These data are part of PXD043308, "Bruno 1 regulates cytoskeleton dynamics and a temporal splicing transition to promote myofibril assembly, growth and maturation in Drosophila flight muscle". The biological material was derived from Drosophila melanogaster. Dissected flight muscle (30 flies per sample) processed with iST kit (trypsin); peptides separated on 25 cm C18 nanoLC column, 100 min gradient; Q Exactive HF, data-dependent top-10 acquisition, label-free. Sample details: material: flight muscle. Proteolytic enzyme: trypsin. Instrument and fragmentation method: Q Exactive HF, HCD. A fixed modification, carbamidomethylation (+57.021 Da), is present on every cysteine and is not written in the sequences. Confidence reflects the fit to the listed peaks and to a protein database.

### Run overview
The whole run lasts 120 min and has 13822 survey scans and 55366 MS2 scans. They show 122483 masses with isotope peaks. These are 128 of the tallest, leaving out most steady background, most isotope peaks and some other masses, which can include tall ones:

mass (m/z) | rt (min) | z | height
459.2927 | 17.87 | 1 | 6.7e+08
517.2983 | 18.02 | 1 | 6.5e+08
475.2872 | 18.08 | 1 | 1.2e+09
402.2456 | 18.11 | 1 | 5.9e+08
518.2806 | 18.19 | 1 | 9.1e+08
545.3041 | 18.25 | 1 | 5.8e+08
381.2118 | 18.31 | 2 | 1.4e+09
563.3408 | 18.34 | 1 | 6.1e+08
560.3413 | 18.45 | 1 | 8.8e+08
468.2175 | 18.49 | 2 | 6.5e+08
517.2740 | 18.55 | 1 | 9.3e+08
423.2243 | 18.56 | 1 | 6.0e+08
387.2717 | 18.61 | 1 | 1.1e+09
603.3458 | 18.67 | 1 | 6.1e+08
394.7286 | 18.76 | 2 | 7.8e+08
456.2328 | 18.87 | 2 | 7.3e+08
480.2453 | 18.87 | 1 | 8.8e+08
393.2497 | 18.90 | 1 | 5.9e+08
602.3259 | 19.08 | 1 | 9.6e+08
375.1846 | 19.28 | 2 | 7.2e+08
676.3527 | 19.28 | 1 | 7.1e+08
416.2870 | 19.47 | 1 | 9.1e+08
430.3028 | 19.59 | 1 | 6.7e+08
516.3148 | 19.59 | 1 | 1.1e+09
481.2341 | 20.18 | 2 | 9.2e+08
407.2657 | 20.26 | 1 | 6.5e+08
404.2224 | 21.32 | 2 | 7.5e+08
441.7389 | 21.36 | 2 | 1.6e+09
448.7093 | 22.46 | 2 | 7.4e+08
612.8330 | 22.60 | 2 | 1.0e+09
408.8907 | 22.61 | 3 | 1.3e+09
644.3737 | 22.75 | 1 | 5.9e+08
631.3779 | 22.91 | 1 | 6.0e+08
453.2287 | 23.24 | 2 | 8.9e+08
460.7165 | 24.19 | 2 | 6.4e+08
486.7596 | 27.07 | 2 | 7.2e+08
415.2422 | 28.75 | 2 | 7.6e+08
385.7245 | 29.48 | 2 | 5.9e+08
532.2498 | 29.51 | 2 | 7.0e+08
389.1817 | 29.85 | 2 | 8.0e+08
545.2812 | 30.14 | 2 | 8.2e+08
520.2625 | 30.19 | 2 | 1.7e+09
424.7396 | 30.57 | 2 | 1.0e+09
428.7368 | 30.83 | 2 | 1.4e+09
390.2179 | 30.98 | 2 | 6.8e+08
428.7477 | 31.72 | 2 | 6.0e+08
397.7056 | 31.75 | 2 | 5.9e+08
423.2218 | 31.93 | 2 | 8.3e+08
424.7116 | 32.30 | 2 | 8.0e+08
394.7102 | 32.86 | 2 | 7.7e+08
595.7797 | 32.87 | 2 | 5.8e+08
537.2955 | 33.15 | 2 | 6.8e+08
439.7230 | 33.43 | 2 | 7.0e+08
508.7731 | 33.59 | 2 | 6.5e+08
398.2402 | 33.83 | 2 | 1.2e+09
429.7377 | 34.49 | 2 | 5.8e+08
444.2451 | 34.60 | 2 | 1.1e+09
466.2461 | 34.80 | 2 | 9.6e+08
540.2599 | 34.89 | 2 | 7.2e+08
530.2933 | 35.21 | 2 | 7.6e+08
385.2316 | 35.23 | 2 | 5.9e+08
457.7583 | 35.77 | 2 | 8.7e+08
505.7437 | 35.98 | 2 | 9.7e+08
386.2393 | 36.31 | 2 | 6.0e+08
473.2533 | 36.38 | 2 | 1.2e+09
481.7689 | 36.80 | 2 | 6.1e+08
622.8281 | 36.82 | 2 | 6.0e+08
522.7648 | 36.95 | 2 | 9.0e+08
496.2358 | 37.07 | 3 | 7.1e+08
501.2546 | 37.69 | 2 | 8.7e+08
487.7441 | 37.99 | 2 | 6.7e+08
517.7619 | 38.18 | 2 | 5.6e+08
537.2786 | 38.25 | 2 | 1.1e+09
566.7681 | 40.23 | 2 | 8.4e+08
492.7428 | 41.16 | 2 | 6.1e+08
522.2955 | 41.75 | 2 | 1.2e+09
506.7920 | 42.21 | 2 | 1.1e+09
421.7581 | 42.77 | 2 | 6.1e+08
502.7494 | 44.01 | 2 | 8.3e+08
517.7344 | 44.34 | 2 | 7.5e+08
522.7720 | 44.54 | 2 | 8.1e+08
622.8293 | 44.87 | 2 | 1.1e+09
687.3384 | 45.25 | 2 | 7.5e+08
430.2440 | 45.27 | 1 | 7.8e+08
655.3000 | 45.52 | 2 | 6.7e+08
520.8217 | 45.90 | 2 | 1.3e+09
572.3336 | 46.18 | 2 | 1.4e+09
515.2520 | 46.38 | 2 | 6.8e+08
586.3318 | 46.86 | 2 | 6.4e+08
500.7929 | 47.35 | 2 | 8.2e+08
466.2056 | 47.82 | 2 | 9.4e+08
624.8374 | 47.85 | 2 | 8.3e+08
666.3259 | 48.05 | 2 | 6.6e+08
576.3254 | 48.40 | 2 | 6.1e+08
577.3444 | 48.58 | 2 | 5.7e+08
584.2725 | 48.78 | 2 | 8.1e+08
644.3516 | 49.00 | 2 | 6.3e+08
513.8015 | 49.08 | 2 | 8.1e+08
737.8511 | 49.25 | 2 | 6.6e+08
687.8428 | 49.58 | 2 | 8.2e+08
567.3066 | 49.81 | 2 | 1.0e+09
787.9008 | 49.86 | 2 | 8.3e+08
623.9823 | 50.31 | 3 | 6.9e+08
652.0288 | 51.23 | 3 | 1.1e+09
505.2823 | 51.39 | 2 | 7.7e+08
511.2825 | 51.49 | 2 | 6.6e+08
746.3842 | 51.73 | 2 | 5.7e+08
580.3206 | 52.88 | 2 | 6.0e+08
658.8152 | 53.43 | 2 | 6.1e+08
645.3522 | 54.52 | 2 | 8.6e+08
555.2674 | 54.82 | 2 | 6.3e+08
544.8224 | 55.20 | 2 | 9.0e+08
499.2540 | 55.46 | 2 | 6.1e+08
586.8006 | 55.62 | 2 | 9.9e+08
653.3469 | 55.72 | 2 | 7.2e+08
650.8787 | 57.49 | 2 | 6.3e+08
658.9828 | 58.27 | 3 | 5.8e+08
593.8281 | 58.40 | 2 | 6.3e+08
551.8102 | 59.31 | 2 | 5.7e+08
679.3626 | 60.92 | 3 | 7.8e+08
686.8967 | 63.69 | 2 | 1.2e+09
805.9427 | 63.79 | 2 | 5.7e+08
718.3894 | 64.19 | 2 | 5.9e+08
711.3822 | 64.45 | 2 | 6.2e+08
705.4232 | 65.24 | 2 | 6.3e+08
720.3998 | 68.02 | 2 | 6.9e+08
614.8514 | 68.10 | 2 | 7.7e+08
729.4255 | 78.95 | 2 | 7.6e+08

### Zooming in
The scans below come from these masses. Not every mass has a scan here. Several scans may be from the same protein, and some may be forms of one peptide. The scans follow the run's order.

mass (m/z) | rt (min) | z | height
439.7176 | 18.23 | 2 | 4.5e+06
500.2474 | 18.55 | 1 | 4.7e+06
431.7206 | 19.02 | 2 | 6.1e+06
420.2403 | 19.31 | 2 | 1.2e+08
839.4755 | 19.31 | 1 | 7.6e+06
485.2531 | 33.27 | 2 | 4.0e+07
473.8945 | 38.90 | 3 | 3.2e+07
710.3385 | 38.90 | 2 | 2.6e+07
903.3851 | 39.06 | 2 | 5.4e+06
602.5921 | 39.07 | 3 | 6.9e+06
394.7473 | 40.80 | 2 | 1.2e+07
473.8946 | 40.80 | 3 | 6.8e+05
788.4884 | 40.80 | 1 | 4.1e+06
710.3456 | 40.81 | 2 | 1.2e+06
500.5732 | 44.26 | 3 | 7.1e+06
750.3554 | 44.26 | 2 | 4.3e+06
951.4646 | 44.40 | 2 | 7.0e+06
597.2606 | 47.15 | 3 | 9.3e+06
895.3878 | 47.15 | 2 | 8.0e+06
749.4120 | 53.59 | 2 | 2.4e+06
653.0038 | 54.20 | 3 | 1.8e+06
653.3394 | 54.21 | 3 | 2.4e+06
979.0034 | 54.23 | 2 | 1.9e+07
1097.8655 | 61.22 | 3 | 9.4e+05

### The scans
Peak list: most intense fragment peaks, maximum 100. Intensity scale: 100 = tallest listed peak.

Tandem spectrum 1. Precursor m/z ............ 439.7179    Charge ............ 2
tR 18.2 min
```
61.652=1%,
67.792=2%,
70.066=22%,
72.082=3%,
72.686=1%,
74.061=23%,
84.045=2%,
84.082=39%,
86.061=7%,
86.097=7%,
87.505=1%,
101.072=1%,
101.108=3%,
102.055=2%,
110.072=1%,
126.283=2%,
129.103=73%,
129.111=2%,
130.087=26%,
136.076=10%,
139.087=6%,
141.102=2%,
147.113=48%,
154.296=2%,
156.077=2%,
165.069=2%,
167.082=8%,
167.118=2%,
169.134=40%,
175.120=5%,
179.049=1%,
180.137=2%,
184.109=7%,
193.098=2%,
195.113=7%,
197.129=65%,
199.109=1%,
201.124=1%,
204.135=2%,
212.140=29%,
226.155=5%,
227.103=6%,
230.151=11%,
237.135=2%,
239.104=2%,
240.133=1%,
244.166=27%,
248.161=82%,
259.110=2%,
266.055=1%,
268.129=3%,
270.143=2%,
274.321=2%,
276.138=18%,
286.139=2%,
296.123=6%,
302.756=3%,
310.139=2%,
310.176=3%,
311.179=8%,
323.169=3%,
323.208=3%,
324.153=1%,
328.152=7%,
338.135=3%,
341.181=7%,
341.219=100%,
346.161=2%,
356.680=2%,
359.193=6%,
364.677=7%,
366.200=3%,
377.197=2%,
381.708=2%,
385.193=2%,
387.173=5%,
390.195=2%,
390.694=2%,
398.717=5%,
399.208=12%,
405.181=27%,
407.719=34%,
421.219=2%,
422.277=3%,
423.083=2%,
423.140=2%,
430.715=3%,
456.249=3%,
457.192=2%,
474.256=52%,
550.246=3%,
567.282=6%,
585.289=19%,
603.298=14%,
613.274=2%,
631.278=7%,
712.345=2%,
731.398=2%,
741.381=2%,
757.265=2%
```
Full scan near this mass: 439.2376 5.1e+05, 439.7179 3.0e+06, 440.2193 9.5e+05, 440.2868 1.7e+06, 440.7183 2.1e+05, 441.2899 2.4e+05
Assigned peaks: 147.113 = y1 | 248.161 = y2 | 474.256 = y4 | 603.298 = y5 | 731.398 = y6 | 366.200 = y6^2+ | 276.138 = b2 | 405.181 = b3 | 631.278 = b5 | 129.103 = y1-18 | 130.087 = y1-17 | 230.151 = y2-18 | 359.193 = y3-18 | 456.249 = y4-18 | 585.289 = y5-18 | 212.140 = b2-64 | 259.110 = b2-17 | 341.181 = b3-64 | 387.173 = b3-18 | 567.282 = b5-64 | 407.719 = prec-64^2+ | 430.715 = prec-18^2+ | 310.139 = PET-18 internal | 328.152 = PET internal | 457.192 = EPET internal | 70.066 = immonium P | 74.061 = immonium T | 84.045 = immonium E-18 | 84.082 = immonium K-17 | 101.108 = immonium K | 102.055 = immonium E
Putative peptide: M[Oxidation]KEPETK, almost certain, 99%
Source protein: PDZ and LIM domain protein Zasp (Zasp52, A1ZA47)

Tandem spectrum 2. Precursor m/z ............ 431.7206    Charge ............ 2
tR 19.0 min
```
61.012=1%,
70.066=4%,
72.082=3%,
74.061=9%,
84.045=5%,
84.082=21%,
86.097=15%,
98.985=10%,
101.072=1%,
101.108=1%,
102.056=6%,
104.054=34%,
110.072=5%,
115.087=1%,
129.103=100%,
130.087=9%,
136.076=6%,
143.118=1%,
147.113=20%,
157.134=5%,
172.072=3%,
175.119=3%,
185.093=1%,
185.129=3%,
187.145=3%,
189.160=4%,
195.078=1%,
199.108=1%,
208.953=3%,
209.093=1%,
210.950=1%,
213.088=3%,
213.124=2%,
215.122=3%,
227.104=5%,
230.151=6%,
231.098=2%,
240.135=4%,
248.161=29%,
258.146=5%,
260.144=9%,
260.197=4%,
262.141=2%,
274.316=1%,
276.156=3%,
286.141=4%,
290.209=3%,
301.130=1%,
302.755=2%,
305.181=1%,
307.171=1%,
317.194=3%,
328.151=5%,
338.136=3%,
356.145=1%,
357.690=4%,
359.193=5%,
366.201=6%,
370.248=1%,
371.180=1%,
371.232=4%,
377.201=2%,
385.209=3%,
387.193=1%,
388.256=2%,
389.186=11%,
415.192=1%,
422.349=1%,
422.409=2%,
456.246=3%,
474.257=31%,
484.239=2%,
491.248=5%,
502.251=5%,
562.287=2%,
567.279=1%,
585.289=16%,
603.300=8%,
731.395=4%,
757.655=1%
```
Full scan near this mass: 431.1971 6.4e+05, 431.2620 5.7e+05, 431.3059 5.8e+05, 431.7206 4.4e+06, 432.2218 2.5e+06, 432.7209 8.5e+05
Against scan 1, the neutral mass is about 15.99 Da lighter. Recurring here: that scan's y1, y2, y4, y5, y6 and y6^2+. Shifted by that mass: scan 1's b2 to 260.144, b3 to 389.186.
Assigned peaks: 147.113 = y1 | 248.161 = y2 | 377.201 = y3 | 474.257 = y4 | 603.300 = y5 | 731.395 = y6 | 366.201 = y6^2+ | 260.144 = b2 | 389.186 = b3 | 129.103 = y1-18 | 130.087 = y1-17 | 230.151 = y2-18 | 359.193 = y3-18 | 456.246 = y4-18 | 585.289 = y5-18 | 357.690 = y6-17^2+ | 328.151 = PET internal | 338.136 = EPE-18 internal | 356.145 = EPE internal | 484.239 = KEPE internal | 70.066 = immonium P | 74.061 = immonium T | 84.045 = immonium E-18 | 84.082 = immonium K-17 | 101.108 = immonium K | 102.056 = immonium E | 104.054 = immonium M
Putative peptide: MKEPETK, almost certain, 99%
Source protein: PDZ and LIM domain protein Zasp (Zasp52, A1ZA47)

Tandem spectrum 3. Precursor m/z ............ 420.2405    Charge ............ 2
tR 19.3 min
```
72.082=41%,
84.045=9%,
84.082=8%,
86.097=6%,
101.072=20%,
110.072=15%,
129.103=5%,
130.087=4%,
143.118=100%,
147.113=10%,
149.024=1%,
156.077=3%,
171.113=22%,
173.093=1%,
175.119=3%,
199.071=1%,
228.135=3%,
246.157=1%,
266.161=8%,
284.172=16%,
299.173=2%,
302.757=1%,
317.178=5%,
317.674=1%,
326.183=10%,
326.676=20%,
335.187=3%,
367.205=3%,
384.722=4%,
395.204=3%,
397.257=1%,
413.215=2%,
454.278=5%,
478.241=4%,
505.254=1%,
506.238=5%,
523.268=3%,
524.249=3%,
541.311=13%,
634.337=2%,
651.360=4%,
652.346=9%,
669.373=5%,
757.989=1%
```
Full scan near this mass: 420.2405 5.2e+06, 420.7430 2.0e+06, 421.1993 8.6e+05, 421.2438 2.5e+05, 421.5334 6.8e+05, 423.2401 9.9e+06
Assigned peaks: 147.113 = y1 | 284.172 = y2 | 397.257 = y3 | 454.278 = y4 | 541.311 = y5 | 669.373 = y6 | 335.187 = y6^2+ | 384.722 = y7^2+ | 171.113 = b2 | 299.173 = b3 | 129.103 = y1-18 | 130.087 = y1-17 | 266.161 = y2-18 | 651.360 = y6-18 | 652.346 = y6-17 | 326.183 = y6-18^2+ | 326.676 = y6-17^2+ | 143.118 = a2 | 228.135 = VQ internal | 395.204 = SGLH internal | 72.082 = immonium V | 84.045 = immonium Q-17 | 84.082 = immonium K-17 | 86.097 = immonium L/I | 101.072 = immonium Q | 110.072 = immonium H
Putative peptide: AVQSGLHK, almost certain, 99%
Source protein: PDZ and LIM domain protein Zasp (Zasp52, A1ZA47)

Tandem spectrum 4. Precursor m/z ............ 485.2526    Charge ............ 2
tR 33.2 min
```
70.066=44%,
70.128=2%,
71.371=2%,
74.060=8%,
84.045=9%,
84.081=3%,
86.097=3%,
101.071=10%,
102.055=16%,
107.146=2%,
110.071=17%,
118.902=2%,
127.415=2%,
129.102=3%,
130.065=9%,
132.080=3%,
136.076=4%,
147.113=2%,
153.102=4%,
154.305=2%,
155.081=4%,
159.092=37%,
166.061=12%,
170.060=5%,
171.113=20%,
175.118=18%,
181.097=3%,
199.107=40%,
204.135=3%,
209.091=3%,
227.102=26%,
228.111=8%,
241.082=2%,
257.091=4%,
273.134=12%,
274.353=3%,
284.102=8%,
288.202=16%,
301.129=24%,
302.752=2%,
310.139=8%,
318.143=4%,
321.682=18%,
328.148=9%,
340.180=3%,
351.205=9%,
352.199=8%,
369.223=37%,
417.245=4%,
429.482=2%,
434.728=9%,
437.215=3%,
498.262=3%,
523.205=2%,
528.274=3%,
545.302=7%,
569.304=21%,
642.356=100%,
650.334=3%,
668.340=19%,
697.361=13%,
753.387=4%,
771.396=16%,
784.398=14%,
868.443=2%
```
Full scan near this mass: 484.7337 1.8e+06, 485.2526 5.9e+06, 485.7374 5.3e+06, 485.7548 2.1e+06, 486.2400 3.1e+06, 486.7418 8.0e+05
Assigned peaks: 175.118 = y1 | 288.202 = y2 | 417.245 = y3 | 545.302 = y4 | 642.356 = y5 | 321.682 = y5^2+ | 771.396 = y6 | 868.443 = y7 | 434.728 = y7^2+ | 199.107 = b2 | 328.148 = b3 | 528.274 = y4-17 | 753.387 = y6-18 | 181.097 = b2-18 | 310.139 = b3-18 | 74.060 = a1 | 171.113 = a2 | 209.091 = PE-18 internal | 227.102 = PE internal | 70.066 = immonium P | 84.045 = immonium E-18 | 86.097 = immonium L/I | 101.071 = immonium Q | 102.055 = immonium E
Putative peptide: TPEPQELR, almost certain, 99%
Source protein: PDZ and LIM domain protein Zasp (Zasp52, A1ZA47)
Probable second peptide in the scan: WSQAEPPR (2+), giving 369.223 = y3 | 498.262 = y4 | 569.304 = y5 | 697.361 = y6

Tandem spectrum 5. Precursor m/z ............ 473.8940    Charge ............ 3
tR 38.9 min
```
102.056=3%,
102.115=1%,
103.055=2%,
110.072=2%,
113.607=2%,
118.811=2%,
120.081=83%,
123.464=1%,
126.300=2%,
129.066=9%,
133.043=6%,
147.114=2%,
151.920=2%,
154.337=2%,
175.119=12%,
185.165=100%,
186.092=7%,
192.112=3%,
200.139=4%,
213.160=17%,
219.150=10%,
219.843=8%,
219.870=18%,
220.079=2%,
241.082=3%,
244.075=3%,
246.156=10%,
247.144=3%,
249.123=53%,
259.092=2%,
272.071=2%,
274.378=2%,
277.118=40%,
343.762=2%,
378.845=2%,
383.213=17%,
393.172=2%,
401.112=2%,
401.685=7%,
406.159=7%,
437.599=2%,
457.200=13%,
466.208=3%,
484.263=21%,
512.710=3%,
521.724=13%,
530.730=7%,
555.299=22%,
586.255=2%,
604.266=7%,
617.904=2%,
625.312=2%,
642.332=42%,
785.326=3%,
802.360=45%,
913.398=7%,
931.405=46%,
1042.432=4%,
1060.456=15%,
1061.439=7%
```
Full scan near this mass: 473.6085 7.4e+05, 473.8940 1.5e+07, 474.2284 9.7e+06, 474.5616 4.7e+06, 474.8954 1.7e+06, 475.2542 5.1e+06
Assigned peaks: 175.119 = y1 | 246.156 = y2 | 383.213 = y3 | 192.112 = y3^2+ | 484.263 = y4 | 555.299 = y5 | 642.332 = y6 | 802.360 = y7 | 401.685 = y7^2+ | 931.405 = y8 | 466.208 = y8^2+ | 1060.456 = y9 | 530.730 = y9^2+ | 604.266 = y10^2+ | 213.160 = b2 | 625.312 = y6-17 | 393.172 = y7-17^2+ | 913.398 = y8-18 | 457.200 = y8-18^2+ | 1042.432 = y9-18 | 521.724 = y9-18^2+ | 185.165 = a2 | 219.150 = VF-28 internal | 241.082 = EE-18 internal | 247.144 = VF internal | 249.123 = FE-28 internal | 259.092 = EE internal | 277.118 = FE internal | 406.159 = FEE internal | 102.056 = immonium E | 110.072 = immonium H | 120.081 = immonium F | 133.043 = immonium C(cam)
Putative peptide: LVFEECSATHAR, almost certain, 99%
Source protein: PDZ and LIM domain protein Zasp (Zasp52, A1ZA47)

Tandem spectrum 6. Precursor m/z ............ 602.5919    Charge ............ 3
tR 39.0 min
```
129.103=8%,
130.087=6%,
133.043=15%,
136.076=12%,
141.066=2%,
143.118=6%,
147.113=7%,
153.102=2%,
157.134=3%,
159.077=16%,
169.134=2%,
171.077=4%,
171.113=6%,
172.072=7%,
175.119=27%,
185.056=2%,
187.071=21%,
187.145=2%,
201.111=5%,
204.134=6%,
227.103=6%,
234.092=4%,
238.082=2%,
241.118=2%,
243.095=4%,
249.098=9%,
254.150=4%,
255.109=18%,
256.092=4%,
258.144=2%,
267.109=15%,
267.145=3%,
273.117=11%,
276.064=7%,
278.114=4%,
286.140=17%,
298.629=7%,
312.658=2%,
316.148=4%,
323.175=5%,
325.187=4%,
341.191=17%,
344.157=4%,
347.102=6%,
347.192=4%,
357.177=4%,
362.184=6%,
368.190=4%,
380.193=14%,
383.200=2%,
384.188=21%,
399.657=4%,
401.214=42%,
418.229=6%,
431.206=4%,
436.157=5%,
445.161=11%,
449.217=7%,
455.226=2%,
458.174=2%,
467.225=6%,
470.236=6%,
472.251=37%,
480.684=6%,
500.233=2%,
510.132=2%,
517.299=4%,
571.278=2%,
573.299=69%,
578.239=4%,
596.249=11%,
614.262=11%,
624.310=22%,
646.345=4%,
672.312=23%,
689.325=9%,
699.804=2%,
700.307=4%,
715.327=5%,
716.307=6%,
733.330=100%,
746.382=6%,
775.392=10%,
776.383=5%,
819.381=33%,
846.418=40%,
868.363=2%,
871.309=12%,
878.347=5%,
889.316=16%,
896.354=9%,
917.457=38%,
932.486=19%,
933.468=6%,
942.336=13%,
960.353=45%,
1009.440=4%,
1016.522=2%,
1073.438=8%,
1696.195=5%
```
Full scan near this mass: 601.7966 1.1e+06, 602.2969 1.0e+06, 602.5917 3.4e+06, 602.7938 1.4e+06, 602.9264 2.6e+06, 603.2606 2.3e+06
Assigned peaks: 175.119 = y1 | 401.214 = y3 | 201.111 = y3^2+ | 472.251 = y4 | 573.299 = y5 | 733.330 = y6 | 846.418 = y7 | 917.457 = y8 | 267.109 = b2 | 380.193 = b3 | 467.225 = b4 | 614.262 = b5 | 889.316 = b7 | 445.161 = b7^2+ | 960.353 = b8 | 480.684 = b8^2+ | 1073.438 = b9 | 383.200 = y3-18 | 384.188 = y3-17 | 455.226 = y4-17 | 716.307 = y6-17 | 249.098 = b2-18 | 362.184 = b3-18 | 449.217 = b4-18 | 596.249 = b5-18 | 298.629 = b5-18^2+ | 871.309 = b7-18 | 436.157 = b7-18^2+ | 896.354 = b8-64 | 942.336 = b8-18 | 1009.440 = b9-64 | 159.077 = DA-28 internal | 187.071 = DA internal | 227.103 = PE internal | 276.064 = CD internal | 347.102 = CDA internal | 510.132 = SM[Oxidation]CD internal | 133.043 = immonium C(cam)
Putative peptide: EHLSM[Oxidation]CDALCTAPER, almost certain, 99%
Source protein: PDZ and LIM domain protein Zasp (Zasp52, A1ZA47)

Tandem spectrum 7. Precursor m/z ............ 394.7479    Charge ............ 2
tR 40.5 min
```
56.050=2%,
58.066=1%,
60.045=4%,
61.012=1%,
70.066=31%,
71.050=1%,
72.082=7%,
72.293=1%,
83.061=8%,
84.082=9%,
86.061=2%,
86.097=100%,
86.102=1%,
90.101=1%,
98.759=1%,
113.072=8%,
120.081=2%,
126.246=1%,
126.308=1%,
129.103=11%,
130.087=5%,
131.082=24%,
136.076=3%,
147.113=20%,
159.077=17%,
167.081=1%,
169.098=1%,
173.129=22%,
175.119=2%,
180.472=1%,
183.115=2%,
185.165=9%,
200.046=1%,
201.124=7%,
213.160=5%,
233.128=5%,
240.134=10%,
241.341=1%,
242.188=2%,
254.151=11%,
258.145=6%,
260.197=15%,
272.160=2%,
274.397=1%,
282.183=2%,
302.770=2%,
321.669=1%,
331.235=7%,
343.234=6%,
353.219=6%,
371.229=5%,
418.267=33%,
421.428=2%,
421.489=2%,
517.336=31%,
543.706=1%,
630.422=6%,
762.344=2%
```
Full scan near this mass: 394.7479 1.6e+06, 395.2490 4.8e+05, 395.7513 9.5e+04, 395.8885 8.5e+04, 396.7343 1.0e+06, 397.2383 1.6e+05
Assigned peaks: 147.113 = y1 | 260.197 = y2 | 331.235 = y3 | 418.267 = y4 | 517.336 = y5 | 630.422 = y6 | 159.077 = b2 | 272.160 = b3 | 371.229 = b4 | 129.103 = y1-18 | 130.087 = y1-17 | 242.188 = y2-18 | 201.124 = y4-17^2+ | 254.151 = b3-18 | 353.219 = b4-18 | 131.082 = a2 | 343.234 = a4 | 185.165 = IV-28 internal | 213.160 = IV internal | 240.134 = VSA-18 internal | 258.145 = VSA internal | 60.045 = immonium S | 72.082 = immonium V | 84.082 = immonium K-17 | 86.097 = immonium L/I
Putative peptide: ASIVSALK, almost certain, 99%
Source protein: PDZ and LIM domain protein Zasp (Zasp52, A1ZA47)

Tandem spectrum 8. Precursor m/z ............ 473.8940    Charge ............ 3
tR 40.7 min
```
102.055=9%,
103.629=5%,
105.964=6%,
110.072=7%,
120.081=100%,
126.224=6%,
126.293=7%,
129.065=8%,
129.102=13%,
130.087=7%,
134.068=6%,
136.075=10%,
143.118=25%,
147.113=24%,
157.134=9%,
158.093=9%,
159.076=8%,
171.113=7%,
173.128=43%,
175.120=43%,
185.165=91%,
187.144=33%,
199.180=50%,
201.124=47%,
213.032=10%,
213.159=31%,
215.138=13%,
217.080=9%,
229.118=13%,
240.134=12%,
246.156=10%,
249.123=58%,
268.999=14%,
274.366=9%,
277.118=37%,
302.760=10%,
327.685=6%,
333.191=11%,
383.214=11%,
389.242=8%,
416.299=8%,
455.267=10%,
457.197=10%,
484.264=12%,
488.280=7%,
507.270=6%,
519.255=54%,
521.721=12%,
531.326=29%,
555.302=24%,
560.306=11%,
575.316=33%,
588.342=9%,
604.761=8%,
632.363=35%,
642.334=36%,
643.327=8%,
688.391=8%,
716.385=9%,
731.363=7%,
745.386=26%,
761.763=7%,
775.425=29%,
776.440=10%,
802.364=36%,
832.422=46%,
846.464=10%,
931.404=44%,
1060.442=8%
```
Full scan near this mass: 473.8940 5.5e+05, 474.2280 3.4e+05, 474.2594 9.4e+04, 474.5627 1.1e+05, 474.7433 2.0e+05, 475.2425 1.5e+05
Same precursor as scan 5, but 2 min later. Recurring here: that scan's y2, y3, y4, y5, y6, y7, y8 and y9.
Assigned peaks: 175.120 = y1 | 246.156 = y2 | 383.214 = y3 | 484.264 = y4 | 555.302 = y5 | 642.334 = y6 | 802.364 = y7 | 931.404 = y8 | 1060.442 = y9 | 213.159 = b2 | 158.093 = y1-17 | 457.197 = y8-18^2+ | 521.721 = y9-18^2+ | 185.165 = a2 | 102.055 = immonium E | 110.072 = immonium H | 120.081 = immonium F
Putative peptide: LVFEECSATHAR, almost certain, 99%
Source protein: PDZ and LIM domain protein Zasp (Zasp52, A1ZA47)

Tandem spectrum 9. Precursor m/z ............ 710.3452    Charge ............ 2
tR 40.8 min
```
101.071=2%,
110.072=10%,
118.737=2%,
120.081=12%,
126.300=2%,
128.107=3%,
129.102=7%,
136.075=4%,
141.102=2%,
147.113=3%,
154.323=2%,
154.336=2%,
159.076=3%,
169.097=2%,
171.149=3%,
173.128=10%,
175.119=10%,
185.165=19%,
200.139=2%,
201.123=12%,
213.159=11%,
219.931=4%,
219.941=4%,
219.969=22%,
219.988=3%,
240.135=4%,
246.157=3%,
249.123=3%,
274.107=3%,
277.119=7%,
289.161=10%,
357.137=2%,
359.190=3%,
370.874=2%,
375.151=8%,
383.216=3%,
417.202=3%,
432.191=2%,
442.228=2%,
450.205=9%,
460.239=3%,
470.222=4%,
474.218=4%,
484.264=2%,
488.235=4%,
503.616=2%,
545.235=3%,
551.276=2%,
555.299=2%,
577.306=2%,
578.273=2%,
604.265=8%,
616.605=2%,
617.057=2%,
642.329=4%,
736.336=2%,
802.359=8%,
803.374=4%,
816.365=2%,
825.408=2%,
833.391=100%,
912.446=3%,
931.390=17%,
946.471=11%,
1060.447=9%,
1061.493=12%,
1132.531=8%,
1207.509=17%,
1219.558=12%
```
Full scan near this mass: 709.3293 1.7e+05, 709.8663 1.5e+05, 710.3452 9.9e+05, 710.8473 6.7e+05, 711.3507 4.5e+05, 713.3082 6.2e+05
Same neutral mass as scan 5, at another charge, but 2 min later. Shared peaks include scan 5's y3, y4, y5, y6, y7, y8, y9 and y10^2+.
Assigned peaks: 175.119 = y1 | 246.157 = y2 | 383.216 = y3 | 484.264 = y4 | 555.299 = y5 | 642.329 = y6 | 802.359 = y7 | 931.390 = y8 | 1060.447 = y9 | 1207.509 = y10 | 604.265 = y10^2+ | 213.159 = b2 | 185.165 = a2 | 110.072 = immonium H | 120.081 = immonium F
Putative peptide: LVFEECSATHAR, highly likely, 90%
Source protein: PDZ and LIM domain protein Zasp (Zasp52, A1ZA47)

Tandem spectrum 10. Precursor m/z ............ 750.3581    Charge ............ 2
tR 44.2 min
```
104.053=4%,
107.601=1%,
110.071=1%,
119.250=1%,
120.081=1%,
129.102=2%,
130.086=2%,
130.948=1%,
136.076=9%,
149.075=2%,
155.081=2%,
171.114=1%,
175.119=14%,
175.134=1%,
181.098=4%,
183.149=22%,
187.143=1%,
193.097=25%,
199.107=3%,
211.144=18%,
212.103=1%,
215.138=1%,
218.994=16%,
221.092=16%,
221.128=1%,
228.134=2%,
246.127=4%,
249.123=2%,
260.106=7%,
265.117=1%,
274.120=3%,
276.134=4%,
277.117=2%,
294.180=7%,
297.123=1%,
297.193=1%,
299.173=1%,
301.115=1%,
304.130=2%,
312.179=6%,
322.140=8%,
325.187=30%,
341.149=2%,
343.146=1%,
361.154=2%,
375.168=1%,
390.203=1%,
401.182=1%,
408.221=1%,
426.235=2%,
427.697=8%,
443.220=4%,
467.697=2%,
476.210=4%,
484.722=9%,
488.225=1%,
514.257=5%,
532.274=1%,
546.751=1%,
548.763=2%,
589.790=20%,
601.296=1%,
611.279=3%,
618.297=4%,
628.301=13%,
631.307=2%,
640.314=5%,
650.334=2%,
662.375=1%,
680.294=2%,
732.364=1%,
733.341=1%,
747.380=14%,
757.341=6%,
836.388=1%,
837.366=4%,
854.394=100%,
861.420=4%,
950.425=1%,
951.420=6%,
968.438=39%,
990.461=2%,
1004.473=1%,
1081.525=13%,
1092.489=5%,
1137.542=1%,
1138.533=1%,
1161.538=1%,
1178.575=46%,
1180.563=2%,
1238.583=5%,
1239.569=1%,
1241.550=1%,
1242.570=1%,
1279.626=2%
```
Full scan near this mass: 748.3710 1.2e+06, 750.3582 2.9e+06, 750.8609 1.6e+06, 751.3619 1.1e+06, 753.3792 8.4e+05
Assigned peaks: 175.119 = y1 | 312.179 = y2 | 443.220 = y3 | 514.257 = y4 | 628.301 = y5 | 757.341 = y6 | 854.394 = y7 | 427.697 = y7^2+ | 968.438 = y8 | 484.722 = y8^2+ | 1081.525 = y9 | 1178.575 = y10 | 589.790 = y10^2+ | 1279.626 = y11 | 640.314 = y11^2+ | 221.092 = b2 | 322.140 = b3 | 532.274 = b5 | 611.279 = y5-17 | 836.388 = y7-18 | 837.366 = y7-17 | 950.425 = y8-18 | 951.420 = y8-17 | 476.210 = y8-17^2+ | 1161.538 = y10-17 | 631.307 = y11-18^2+ | 304.130 = b3-18 | 401.182 = b4-18 | 193.097 = a2 | 171.114 = TP-28 internal | 181.098 = TP-18 internal | 183.149 = PL-28 internal | 199.107 = TP internal | 211.144 = PL internal | 212.103 = NP internal | 228.134 = LN internal | 265.117 = YT internal | 325.187 = PLN internal | 341.149 = NPE internal | 426.235 = TPLN internal | 104.053 = immonium M | 110.071 = immonium H | 136.076 = immonium Y
Putative peptide: GYTPLNPENAMHR, almost certain, 99%
Source protein: PDZ and LIM domain protein Zasp (Zasp52, A1ZA47)

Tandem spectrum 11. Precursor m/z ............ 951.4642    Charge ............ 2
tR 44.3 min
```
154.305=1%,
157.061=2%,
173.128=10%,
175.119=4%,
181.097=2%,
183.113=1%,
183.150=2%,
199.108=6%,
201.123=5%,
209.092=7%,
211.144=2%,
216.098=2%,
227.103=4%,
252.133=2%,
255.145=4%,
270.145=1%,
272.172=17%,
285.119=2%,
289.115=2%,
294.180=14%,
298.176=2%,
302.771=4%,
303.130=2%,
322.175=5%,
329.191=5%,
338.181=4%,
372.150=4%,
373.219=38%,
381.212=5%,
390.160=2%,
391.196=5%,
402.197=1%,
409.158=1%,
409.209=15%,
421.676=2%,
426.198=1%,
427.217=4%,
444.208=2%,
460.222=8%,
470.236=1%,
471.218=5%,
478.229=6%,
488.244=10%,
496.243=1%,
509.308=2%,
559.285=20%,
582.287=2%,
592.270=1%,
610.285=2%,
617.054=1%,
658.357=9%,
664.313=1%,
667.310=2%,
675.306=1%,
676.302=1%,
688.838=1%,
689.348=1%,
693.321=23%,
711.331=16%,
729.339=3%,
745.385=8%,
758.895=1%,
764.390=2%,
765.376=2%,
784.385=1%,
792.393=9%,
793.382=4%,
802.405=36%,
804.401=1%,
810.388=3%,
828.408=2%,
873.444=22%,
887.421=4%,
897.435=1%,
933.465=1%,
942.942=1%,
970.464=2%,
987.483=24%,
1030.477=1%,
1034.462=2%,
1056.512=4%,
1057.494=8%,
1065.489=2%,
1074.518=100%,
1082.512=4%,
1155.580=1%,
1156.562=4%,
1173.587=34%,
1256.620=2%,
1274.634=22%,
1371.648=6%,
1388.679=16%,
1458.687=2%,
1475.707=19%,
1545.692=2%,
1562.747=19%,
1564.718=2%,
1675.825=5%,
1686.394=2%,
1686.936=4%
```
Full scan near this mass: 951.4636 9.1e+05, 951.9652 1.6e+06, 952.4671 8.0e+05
Assigned peaks: 175.119 = y1 | 272.172 = y2 | 373.219 = y3 | 488.244 = y4 | 559.285 = y5 | 658.357 = y6 | 745.385 = y7 | 802.405 = y8 | 873.444 = y9 | 987.483 = y10 | 1074.518 = y11 | 1173.587 = y12 | 1274.634 = y13 | 1388.679 = y14 | 1475.707 = y15 | 1562.747 = y16 | 1675.825 = y17 | 227.103 = b2 | 427.217 = b4 | 729.339 = b7 | 828.408 = b8 | 255.145 = y2-17 | 470.236 = y4-18 | 471.218 = y4-17 | 970.464 = y10-17 | 1056.512 = y11-18 | 1057.494 = y11-17 | 1155.580 = y12-18 | 1156.562 = y12-17 | 1256.620 = y13-18 | 1371.648 = y14-17 | 1458.687 = y15-17 | 209.092 = b2-18 | 322.175 = b3-18 | 409.209 = b4-18 | 496.243 = b5-18 | 610.285 = b6-18 | 711.331 = b7-18 | 897.435 = b9-18 | 1082.512 = b11-18 | 199.108 = a2 | 942.942 = prec-17^2+ | 173.128 = LS-28 internal | 183.113 = LS-18 internal | 183.150 = PL-28 internal | 201.123 = LS internal | 211.144 = PL internal | 216.098 = NT internal | 285.119 = SNT-18 internal | 289.115 = SSN internal | 298.176 = PLS internal | 303.130 = SNT internal | 390.160 = SSNT internal | 402.197 = LSSN internal
Putative peptide: EPLSSNTVSNAGSVADTPR, almost certain, 99%
Source protein: PDZ and LIM domain protein Zasp (Zasp52, A1ZA47)

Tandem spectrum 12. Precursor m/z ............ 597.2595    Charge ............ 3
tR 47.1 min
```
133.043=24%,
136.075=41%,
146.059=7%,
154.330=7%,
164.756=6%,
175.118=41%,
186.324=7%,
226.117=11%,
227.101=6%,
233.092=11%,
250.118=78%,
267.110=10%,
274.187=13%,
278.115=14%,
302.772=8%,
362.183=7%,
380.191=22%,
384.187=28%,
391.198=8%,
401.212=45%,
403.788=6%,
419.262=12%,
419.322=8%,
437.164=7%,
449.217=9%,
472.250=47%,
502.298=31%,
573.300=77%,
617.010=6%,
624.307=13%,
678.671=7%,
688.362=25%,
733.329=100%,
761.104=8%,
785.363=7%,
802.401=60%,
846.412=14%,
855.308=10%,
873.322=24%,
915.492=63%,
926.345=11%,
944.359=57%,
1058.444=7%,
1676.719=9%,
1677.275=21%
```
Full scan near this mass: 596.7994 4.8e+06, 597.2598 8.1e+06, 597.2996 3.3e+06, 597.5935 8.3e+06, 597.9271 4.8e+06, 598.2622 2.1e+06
Against scan 6, the neutral mass is about 16.00 Da lighter. Recurring here: scan 6's b2, b3, y1, y3, y4, y5, y6 and y7. Moved by the same mass, divided by the ion's charge: that scan's b7 to 873.322, b7^2+ to 437.164, b8 to 944.359.
Assigned peaks: 175.118 = y1 | 401.212 = y3 | 472.250 = y4 | 573.300 = y5 | 733.329 = y6 | 846.412 = y7 | 267.110 = b2 | 380.191 = b3 | 873.322 = b7 | 437.164 = b7^2+ | 944.359 = b8 | 384.187 = y3-17 | 362.183 = b3-18 | 449.217 = b4-18 | 855.308 = b7-18 | 926.345 = b8-18 | 227.101 = PE internal | 133.043 = immonium C(cam)
Putative peptide: EHLSMCDALCTAPER, almost certain, 99%
Source protein: PDZ and LIM domain protein Zasp (Zasp52, A1ZA47)
Probable second peptide in the scan: NYLNADVEVR (2+), giving 274.187 = y2 | 278.115 = b2 | 391.198 = b3 | 502.298 = y4 | 688.362 = y6 | 802.401 = y7 | 915.492 = y8

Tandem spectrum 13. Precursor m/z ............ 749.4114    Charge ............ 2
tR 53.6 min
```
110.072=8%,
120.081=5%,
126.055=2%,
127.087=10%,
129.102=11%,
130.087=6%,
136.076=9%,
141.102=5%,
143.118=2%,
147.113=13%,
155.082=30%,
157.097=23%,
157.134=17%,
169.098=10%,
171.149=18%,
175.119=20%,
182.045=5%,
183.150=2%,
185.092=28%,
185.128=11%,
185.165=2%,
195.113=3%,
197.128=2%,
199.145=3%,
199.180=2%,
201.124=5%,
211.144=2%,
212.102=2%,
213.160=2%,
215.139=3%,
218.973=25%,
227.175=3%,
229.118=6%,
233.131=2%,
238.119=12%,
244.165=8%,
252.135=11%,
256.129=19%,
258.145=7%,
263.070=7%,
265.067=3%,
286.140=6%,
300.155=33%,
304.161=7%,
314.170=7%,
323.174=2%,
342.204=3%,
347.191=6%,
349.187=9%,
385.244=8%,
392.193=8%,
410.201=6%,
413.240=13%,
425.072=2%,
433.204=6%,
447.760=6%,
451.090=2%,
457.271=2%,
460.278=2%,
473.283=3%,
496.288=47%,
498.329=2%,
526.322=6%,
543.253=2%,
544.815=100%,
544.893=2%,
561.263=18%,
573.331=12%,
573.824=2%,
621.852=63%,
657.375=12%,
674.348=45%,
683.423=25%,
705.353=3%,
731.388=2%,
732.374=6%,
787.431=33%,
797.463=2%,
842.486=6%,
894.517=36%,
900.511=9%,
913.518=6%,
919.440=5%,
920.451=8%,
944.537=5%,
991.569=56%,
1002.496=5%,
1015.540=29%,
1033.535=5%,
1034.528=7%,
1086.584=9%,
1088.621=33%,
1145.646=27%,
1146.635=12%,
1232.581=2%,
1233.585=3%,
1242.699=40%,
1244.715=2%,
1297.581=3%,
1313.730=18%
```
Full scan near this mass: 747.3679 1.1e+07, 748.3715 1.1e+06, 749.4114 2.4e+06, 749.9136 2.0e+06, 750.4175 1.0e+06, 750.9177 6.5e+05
Assigned peaks: 175.119 = y1 | 473.283 = y4 | 683.423 = y6 | 797.463 = y7 | 894.517 = y8 | 447.760 = y8^2+ | 991.569 = y9 | 496.288 = y9^2+ | 1088.621 = y10 | 544.815 = y10^2+ | 1145.646 = y11 | 573.331 = y11^2+ | 1242.699 = y12 | 621.852 = y12^2+ | 1313.730 = y13 | 657.375 = y13^2+ | 185.092 = b2 | 256.129 = b3 | 410.201 = b5 | 238.119 = b3-18 | 392.193 = b5-18 | 157.097 = a2 | 127.087 = PG-28 internal | 141.102 = PA-28 internal | 155.082 = PG internal | 157.134 = AI-28 internal | 169.098 = PA internal | 183.150 = PL-28 internal | 185.128 = AI internal | 195.113 = PP internal | 211.144 = PL internal | 212.102 = PN internal | 252.135 = PGP internal | 323.174 = PAPG internal | 349.187 = PGPP internal
Putative peptide: SPAPGPPPNPLNAIR, almost certain, 99%
Source protein: PDZ and LIM domain protein Zasp (Zasp52, A1ZA47)

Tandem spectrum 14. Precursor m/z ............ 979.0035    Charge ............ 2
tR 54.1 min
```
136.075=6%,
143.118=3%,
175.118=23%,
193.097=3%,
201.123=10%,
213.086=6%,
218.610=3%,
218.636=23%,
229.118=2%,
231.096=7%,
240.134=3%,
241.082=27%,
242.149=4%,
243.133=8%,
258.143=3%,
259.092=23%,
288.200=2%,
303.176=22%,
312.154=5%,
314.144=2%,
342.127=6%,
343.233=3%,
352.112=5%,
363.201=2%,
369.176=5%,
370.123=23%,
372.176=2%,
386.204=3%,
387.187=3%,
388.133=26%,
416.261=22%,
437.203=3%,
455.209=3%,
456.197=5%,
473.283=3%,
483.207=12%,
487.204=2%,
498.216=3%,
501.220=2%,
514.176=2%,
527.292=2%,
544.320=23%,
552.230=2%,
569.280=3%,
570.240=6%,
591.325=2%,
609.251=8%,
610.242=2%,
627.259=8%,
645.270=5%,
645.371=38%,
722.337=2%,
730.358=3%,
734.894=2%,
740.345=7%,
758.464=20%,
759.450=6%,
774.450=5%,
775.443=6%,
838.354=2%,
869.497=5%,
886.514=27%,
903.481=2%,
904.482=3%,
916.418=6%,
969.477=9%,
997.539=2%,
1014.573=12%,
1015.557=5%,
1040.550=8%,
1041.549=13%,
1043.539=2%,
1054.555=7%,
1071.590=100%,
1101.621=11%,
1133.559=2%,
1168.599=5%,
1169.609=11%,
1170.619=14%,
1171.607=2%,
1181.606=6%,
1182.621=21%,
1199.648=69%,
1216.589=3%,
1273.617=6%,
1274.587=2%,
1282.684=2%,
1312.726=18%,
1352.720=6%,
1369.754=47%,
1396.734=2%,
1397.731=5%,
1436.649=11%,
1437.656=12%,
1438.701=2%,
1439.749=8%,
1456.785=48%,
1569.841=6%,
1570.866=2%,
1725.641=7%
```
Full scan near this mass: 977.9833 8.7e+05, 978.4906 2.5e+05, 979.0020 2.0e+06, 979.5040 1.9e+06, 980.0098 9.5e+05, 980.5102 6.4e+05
Assigned peaks: 175.118 = y1 | 303.176 = y2 | 416.261 = y3 | 544.320 = y4 | 645.371 = y5 | 758.464 = y6 | 886.514 = y7 | 1014.573 = y8 | 1071.590 = y9 | 1199.648 = y10 | 1312.726 = y11 | 1369.754 = y12 | 1456.785 = y13 | 259.092 = b2 | 388.133 = b3 | 501.220 = b4 | 645.270 = b6 | 527.292 = y4-17 | 869.497 = y7-17 | 997.539 = y8-17 | 1054.555 = y9-17 | 1182.621 = y10-17 | 591.325 = y10-18^2+ | 1352.720 = y12-17 | 1439.749 = y13-17 | 241.082 = b2-18 | 370.123 = b3-18 | 483.207 = b4-18 | 570.240 = b5-18 | 627.259 = b6-18 | 740.345 = b7-18 | 231.096 = a2 | 201.123 = LS internal | 240.134 = LSG-18 internal | 242.149 = LQ internal | 243.133 = EL internal | 258.143 = LSG internal | 314.144 = QGQ internal | 372.176 = EEL internal | 386.204 = SGLQ internal | 387.187 = ELSG internal
Putative peptide: EEELSGLQGQQLTQLQR, almost certain, 99%
Source protein: PDZ and LIM domain protein Zasp (Zasp52, A1ZA47)

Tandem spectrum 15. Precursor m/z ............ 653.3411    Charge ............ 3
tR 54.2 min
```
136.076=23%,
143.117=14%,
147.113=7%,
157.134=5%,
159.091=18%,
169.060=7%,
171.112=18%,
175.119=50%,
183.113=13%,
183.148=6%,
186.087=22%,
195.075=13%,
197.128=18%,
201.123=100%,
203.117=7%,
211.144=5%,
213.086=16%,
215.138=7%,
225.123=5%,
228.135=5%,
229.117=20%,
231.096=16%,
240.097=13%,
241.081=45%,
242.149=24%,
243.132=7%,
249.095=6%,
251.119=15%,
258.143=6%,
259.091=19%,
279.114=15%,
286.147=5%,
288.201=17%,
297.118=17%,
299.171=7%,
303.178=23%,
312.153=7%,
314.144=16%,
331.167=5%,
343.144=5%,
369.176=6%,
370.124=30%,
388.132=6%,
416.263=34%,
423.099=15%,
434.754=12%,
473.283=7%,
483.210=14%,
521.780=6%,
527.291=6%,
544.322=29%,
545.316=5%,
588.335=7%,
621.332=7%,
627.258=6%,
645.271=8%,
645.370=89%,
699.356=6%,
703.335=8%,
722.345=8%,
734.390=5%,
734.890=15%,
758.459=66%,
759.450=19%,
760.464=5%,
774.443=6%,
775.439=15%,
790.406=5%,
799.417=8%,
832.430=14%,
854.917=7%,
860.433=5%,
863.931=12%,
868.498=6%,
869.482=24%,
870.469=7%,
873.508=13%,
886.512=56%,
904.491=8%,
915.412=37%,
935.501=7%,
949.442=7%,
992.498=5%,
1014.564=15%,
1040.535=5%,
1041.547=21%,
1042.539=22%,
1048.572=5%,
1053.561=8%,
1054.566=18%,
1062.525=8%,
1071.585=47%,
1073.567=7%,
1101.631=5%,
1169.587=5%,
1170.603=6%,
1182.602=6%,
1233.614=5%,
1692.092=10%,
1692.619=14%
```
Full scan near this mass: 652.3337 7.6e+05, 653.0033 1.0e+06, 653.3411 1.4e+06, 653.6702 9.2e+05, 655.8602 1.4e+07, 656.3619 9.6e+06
Assigned peaks: 175.119 = y1 | 303.178 = y2 | 416.263 = y3 | 544.322 = y4 | 645.370 = y5 | 758.459 = y6 | 886.512 = y7 | 1014.564 = y8 | 1071.585 = y9 | 259.091 = b2 | 388.132 = b3 | 645.271 = b6 | 286.147 = y2-17 | 527.291 = y4-17 | 868.498 = y7-18 | 869.482 = y7-17 | 434.754 = y7-18^2+ | 1053.561 = y9-18 | 1054.566 = y9-17 | 1182.602 = y10-17 | 241.081 = b2-18 | 370.124 = b3-18 | 483.210 = b4-18 | 627.258 = b6-18 | 231.096 = a2 | 143.117 = GL-28 internal | 171.112 = GL internal | 183.113 = LS-18 internal | 186.087 = QG internal | 197.128 = LT-18 internal | 201.123 = LS internal | 215.138 = LT internal | 225.123 = EL-18 internal | 242.149 = LQ internal | 243.132 = EL internal | 258.143 = LSG internal | 299.171 = GLQ internal | 314.144 = QGQ internal
Putative peptide: EEELSGLQGQQLTQLQR isolated at M+1, almost certain, 99%
Source protein: PDZ and LIM domain protein Zasp (Zasp52, A1ZA47)

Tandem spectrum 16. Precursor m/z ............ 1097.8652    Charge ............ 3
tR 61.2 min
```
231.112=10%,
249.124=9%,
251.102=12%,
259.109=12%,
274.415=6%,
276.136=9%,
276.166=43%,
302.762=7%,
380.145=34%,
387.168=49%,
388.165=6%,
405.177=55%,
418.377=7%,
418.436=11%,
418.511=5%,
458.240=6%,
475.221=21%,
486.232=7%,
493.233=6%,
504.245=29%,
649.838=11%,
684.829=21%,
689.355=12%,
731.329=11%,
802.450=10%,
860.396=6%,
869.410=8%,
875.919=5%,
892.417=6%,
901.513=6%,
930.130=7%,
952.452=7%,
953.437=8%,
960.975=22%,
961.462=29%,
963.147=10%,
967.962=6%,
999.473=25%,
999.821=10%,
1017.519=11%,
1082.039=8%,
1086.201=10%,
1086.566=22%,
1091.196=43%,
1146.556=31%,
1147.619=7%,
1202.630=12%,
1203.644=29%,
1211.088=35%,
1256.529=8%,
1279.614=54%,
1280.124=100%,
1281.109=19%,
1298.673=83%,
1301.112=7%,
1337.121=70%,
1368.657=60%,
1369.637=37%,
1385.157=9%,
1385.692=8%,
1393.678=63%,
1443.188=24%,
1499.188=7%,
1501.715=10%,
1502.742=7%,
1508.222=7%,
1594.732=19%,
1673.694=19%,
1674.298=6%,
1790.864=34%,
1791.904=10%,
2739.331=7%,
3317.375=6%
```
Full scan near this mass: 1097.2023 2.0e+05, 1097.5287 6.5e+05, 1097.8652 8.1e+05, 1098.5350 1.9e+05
Assigned peaks: 276.166 = y2 | 731.329 = y5 | 1368.657 = y11 | 684.829 = y11^2+ | 1594.732 = y13 | 875.919 = y14^2+ | 960.975 = y16^2+ | 1017.519 = y17^2+ | 1082.039 = y18^2+ | 1146.556 = y19^2+ | 1211.088 = y20^2+ | 1279.614 = y21^2+ | 1337.121 = y22^2+ | 1393.678 = y23^2+ | 405.177 = b3 | 504.245 = b4 | 869.410 = b7 | 1256.529 = b10 | 1369.637 = b11 | 961.462 = b16^2+ | 1280.124 = b22^2+ | 1443.188 = b24^2+ | 1385.157 = y23-17^2+ | 259.109 = b2-18 | 387.168 = b3-18 | 486.232 = b4-18 | 952.452 = b16-18^2+ | 1499.188 = b25-17^2+ | 249.124 = a2 | 1091.196 = prec-18^3+ | 276.136 = FQ internal
Putative peptide: EFQVLDHEEELGIRPEPPQSVEYYETR isolated at M+2, almost certain, 99%
Source protein: PDZ and LIM domain protein Zasp (Zasp52, A1ZA47)

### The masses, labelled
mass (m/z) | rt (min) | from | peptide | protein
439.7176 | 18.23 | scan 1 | M[Oxidation]KEPETK | Zasp52
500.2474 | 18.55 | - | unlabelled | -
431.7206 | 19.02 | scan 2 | MKEPETK | Zasp52
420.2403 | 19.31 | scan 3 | AVQSGLHK | Zasp52
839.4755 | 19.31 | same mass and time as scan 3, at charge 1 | AVQSGLHK | Zasp52
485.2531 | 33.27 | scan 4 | TPEPQELR | Zasp52
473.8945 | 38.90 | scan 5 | LVFEECSATHAR | Zasp52
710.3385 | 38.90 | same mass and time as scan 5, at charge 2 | LVFEECSATHAR | Zasp52
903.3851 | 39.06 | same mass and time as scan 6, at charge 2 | EHLSM[Oxidation]CDALCTAPER | Zasp52
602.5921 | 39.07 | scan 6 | EHLSM[Oxidation]CDALCTAPER | Zasp52
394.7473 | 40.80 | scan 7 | ASIVSALK | Zasp52
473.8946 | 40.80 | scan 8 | LVFEECSATHAR | Zasp52
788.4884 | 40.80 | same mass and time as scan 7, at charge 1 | ASIVSALK | Zasp52
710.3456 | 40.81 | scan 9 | LVFEECSATHAR | Zasp52
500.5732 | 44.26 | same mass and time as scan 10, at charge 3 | GYTPLNPENAMHR | Zasp52
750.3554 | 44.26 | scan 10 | GYTPLNPENAMHR | Zasp52
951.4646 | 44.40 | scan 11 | EPLSSNTVSNAGSVADTPR | Zasp52
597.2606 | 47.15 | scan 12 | EHLSMCDALCTAPER | Zasp52
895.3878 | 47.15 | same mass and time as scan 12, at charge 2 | EHLSMCDALCTAPER | Zasp52
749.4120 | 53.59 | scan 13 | SPAPGPPPNPLNAIR | Zasp52
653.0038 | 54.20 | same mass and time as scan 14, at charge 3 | EEELSGLQGQQLTQLQR | Zasp52
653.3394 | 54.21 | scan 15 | EEELSGLQGQQLTQLQR isolated at M+1 | Zasp52
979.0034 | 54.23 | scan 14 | EEELSGLQGQQLTQLQR | Zasp52
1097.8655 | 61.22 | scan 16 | EFQVLDHEEELGIRPEPPQSVEYYETR isolated at M+2 | Zasp52

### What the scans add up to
- Scans 1, 2, 3, 4, 5, 6, 7, 8, 9, 10, 11, 12, 13, 14, 15 and 16: 11 peptides of PDZ and LIM domain protein Zasp (Zasp52, A1ZA47). These scans cover residues 1026-1053, 1067-1093, 1114-1140, 1168-1184, 1391-1398, 1420-1427, 1534-1545, 1561-1575 and 1579-1585 of its 2194 residues.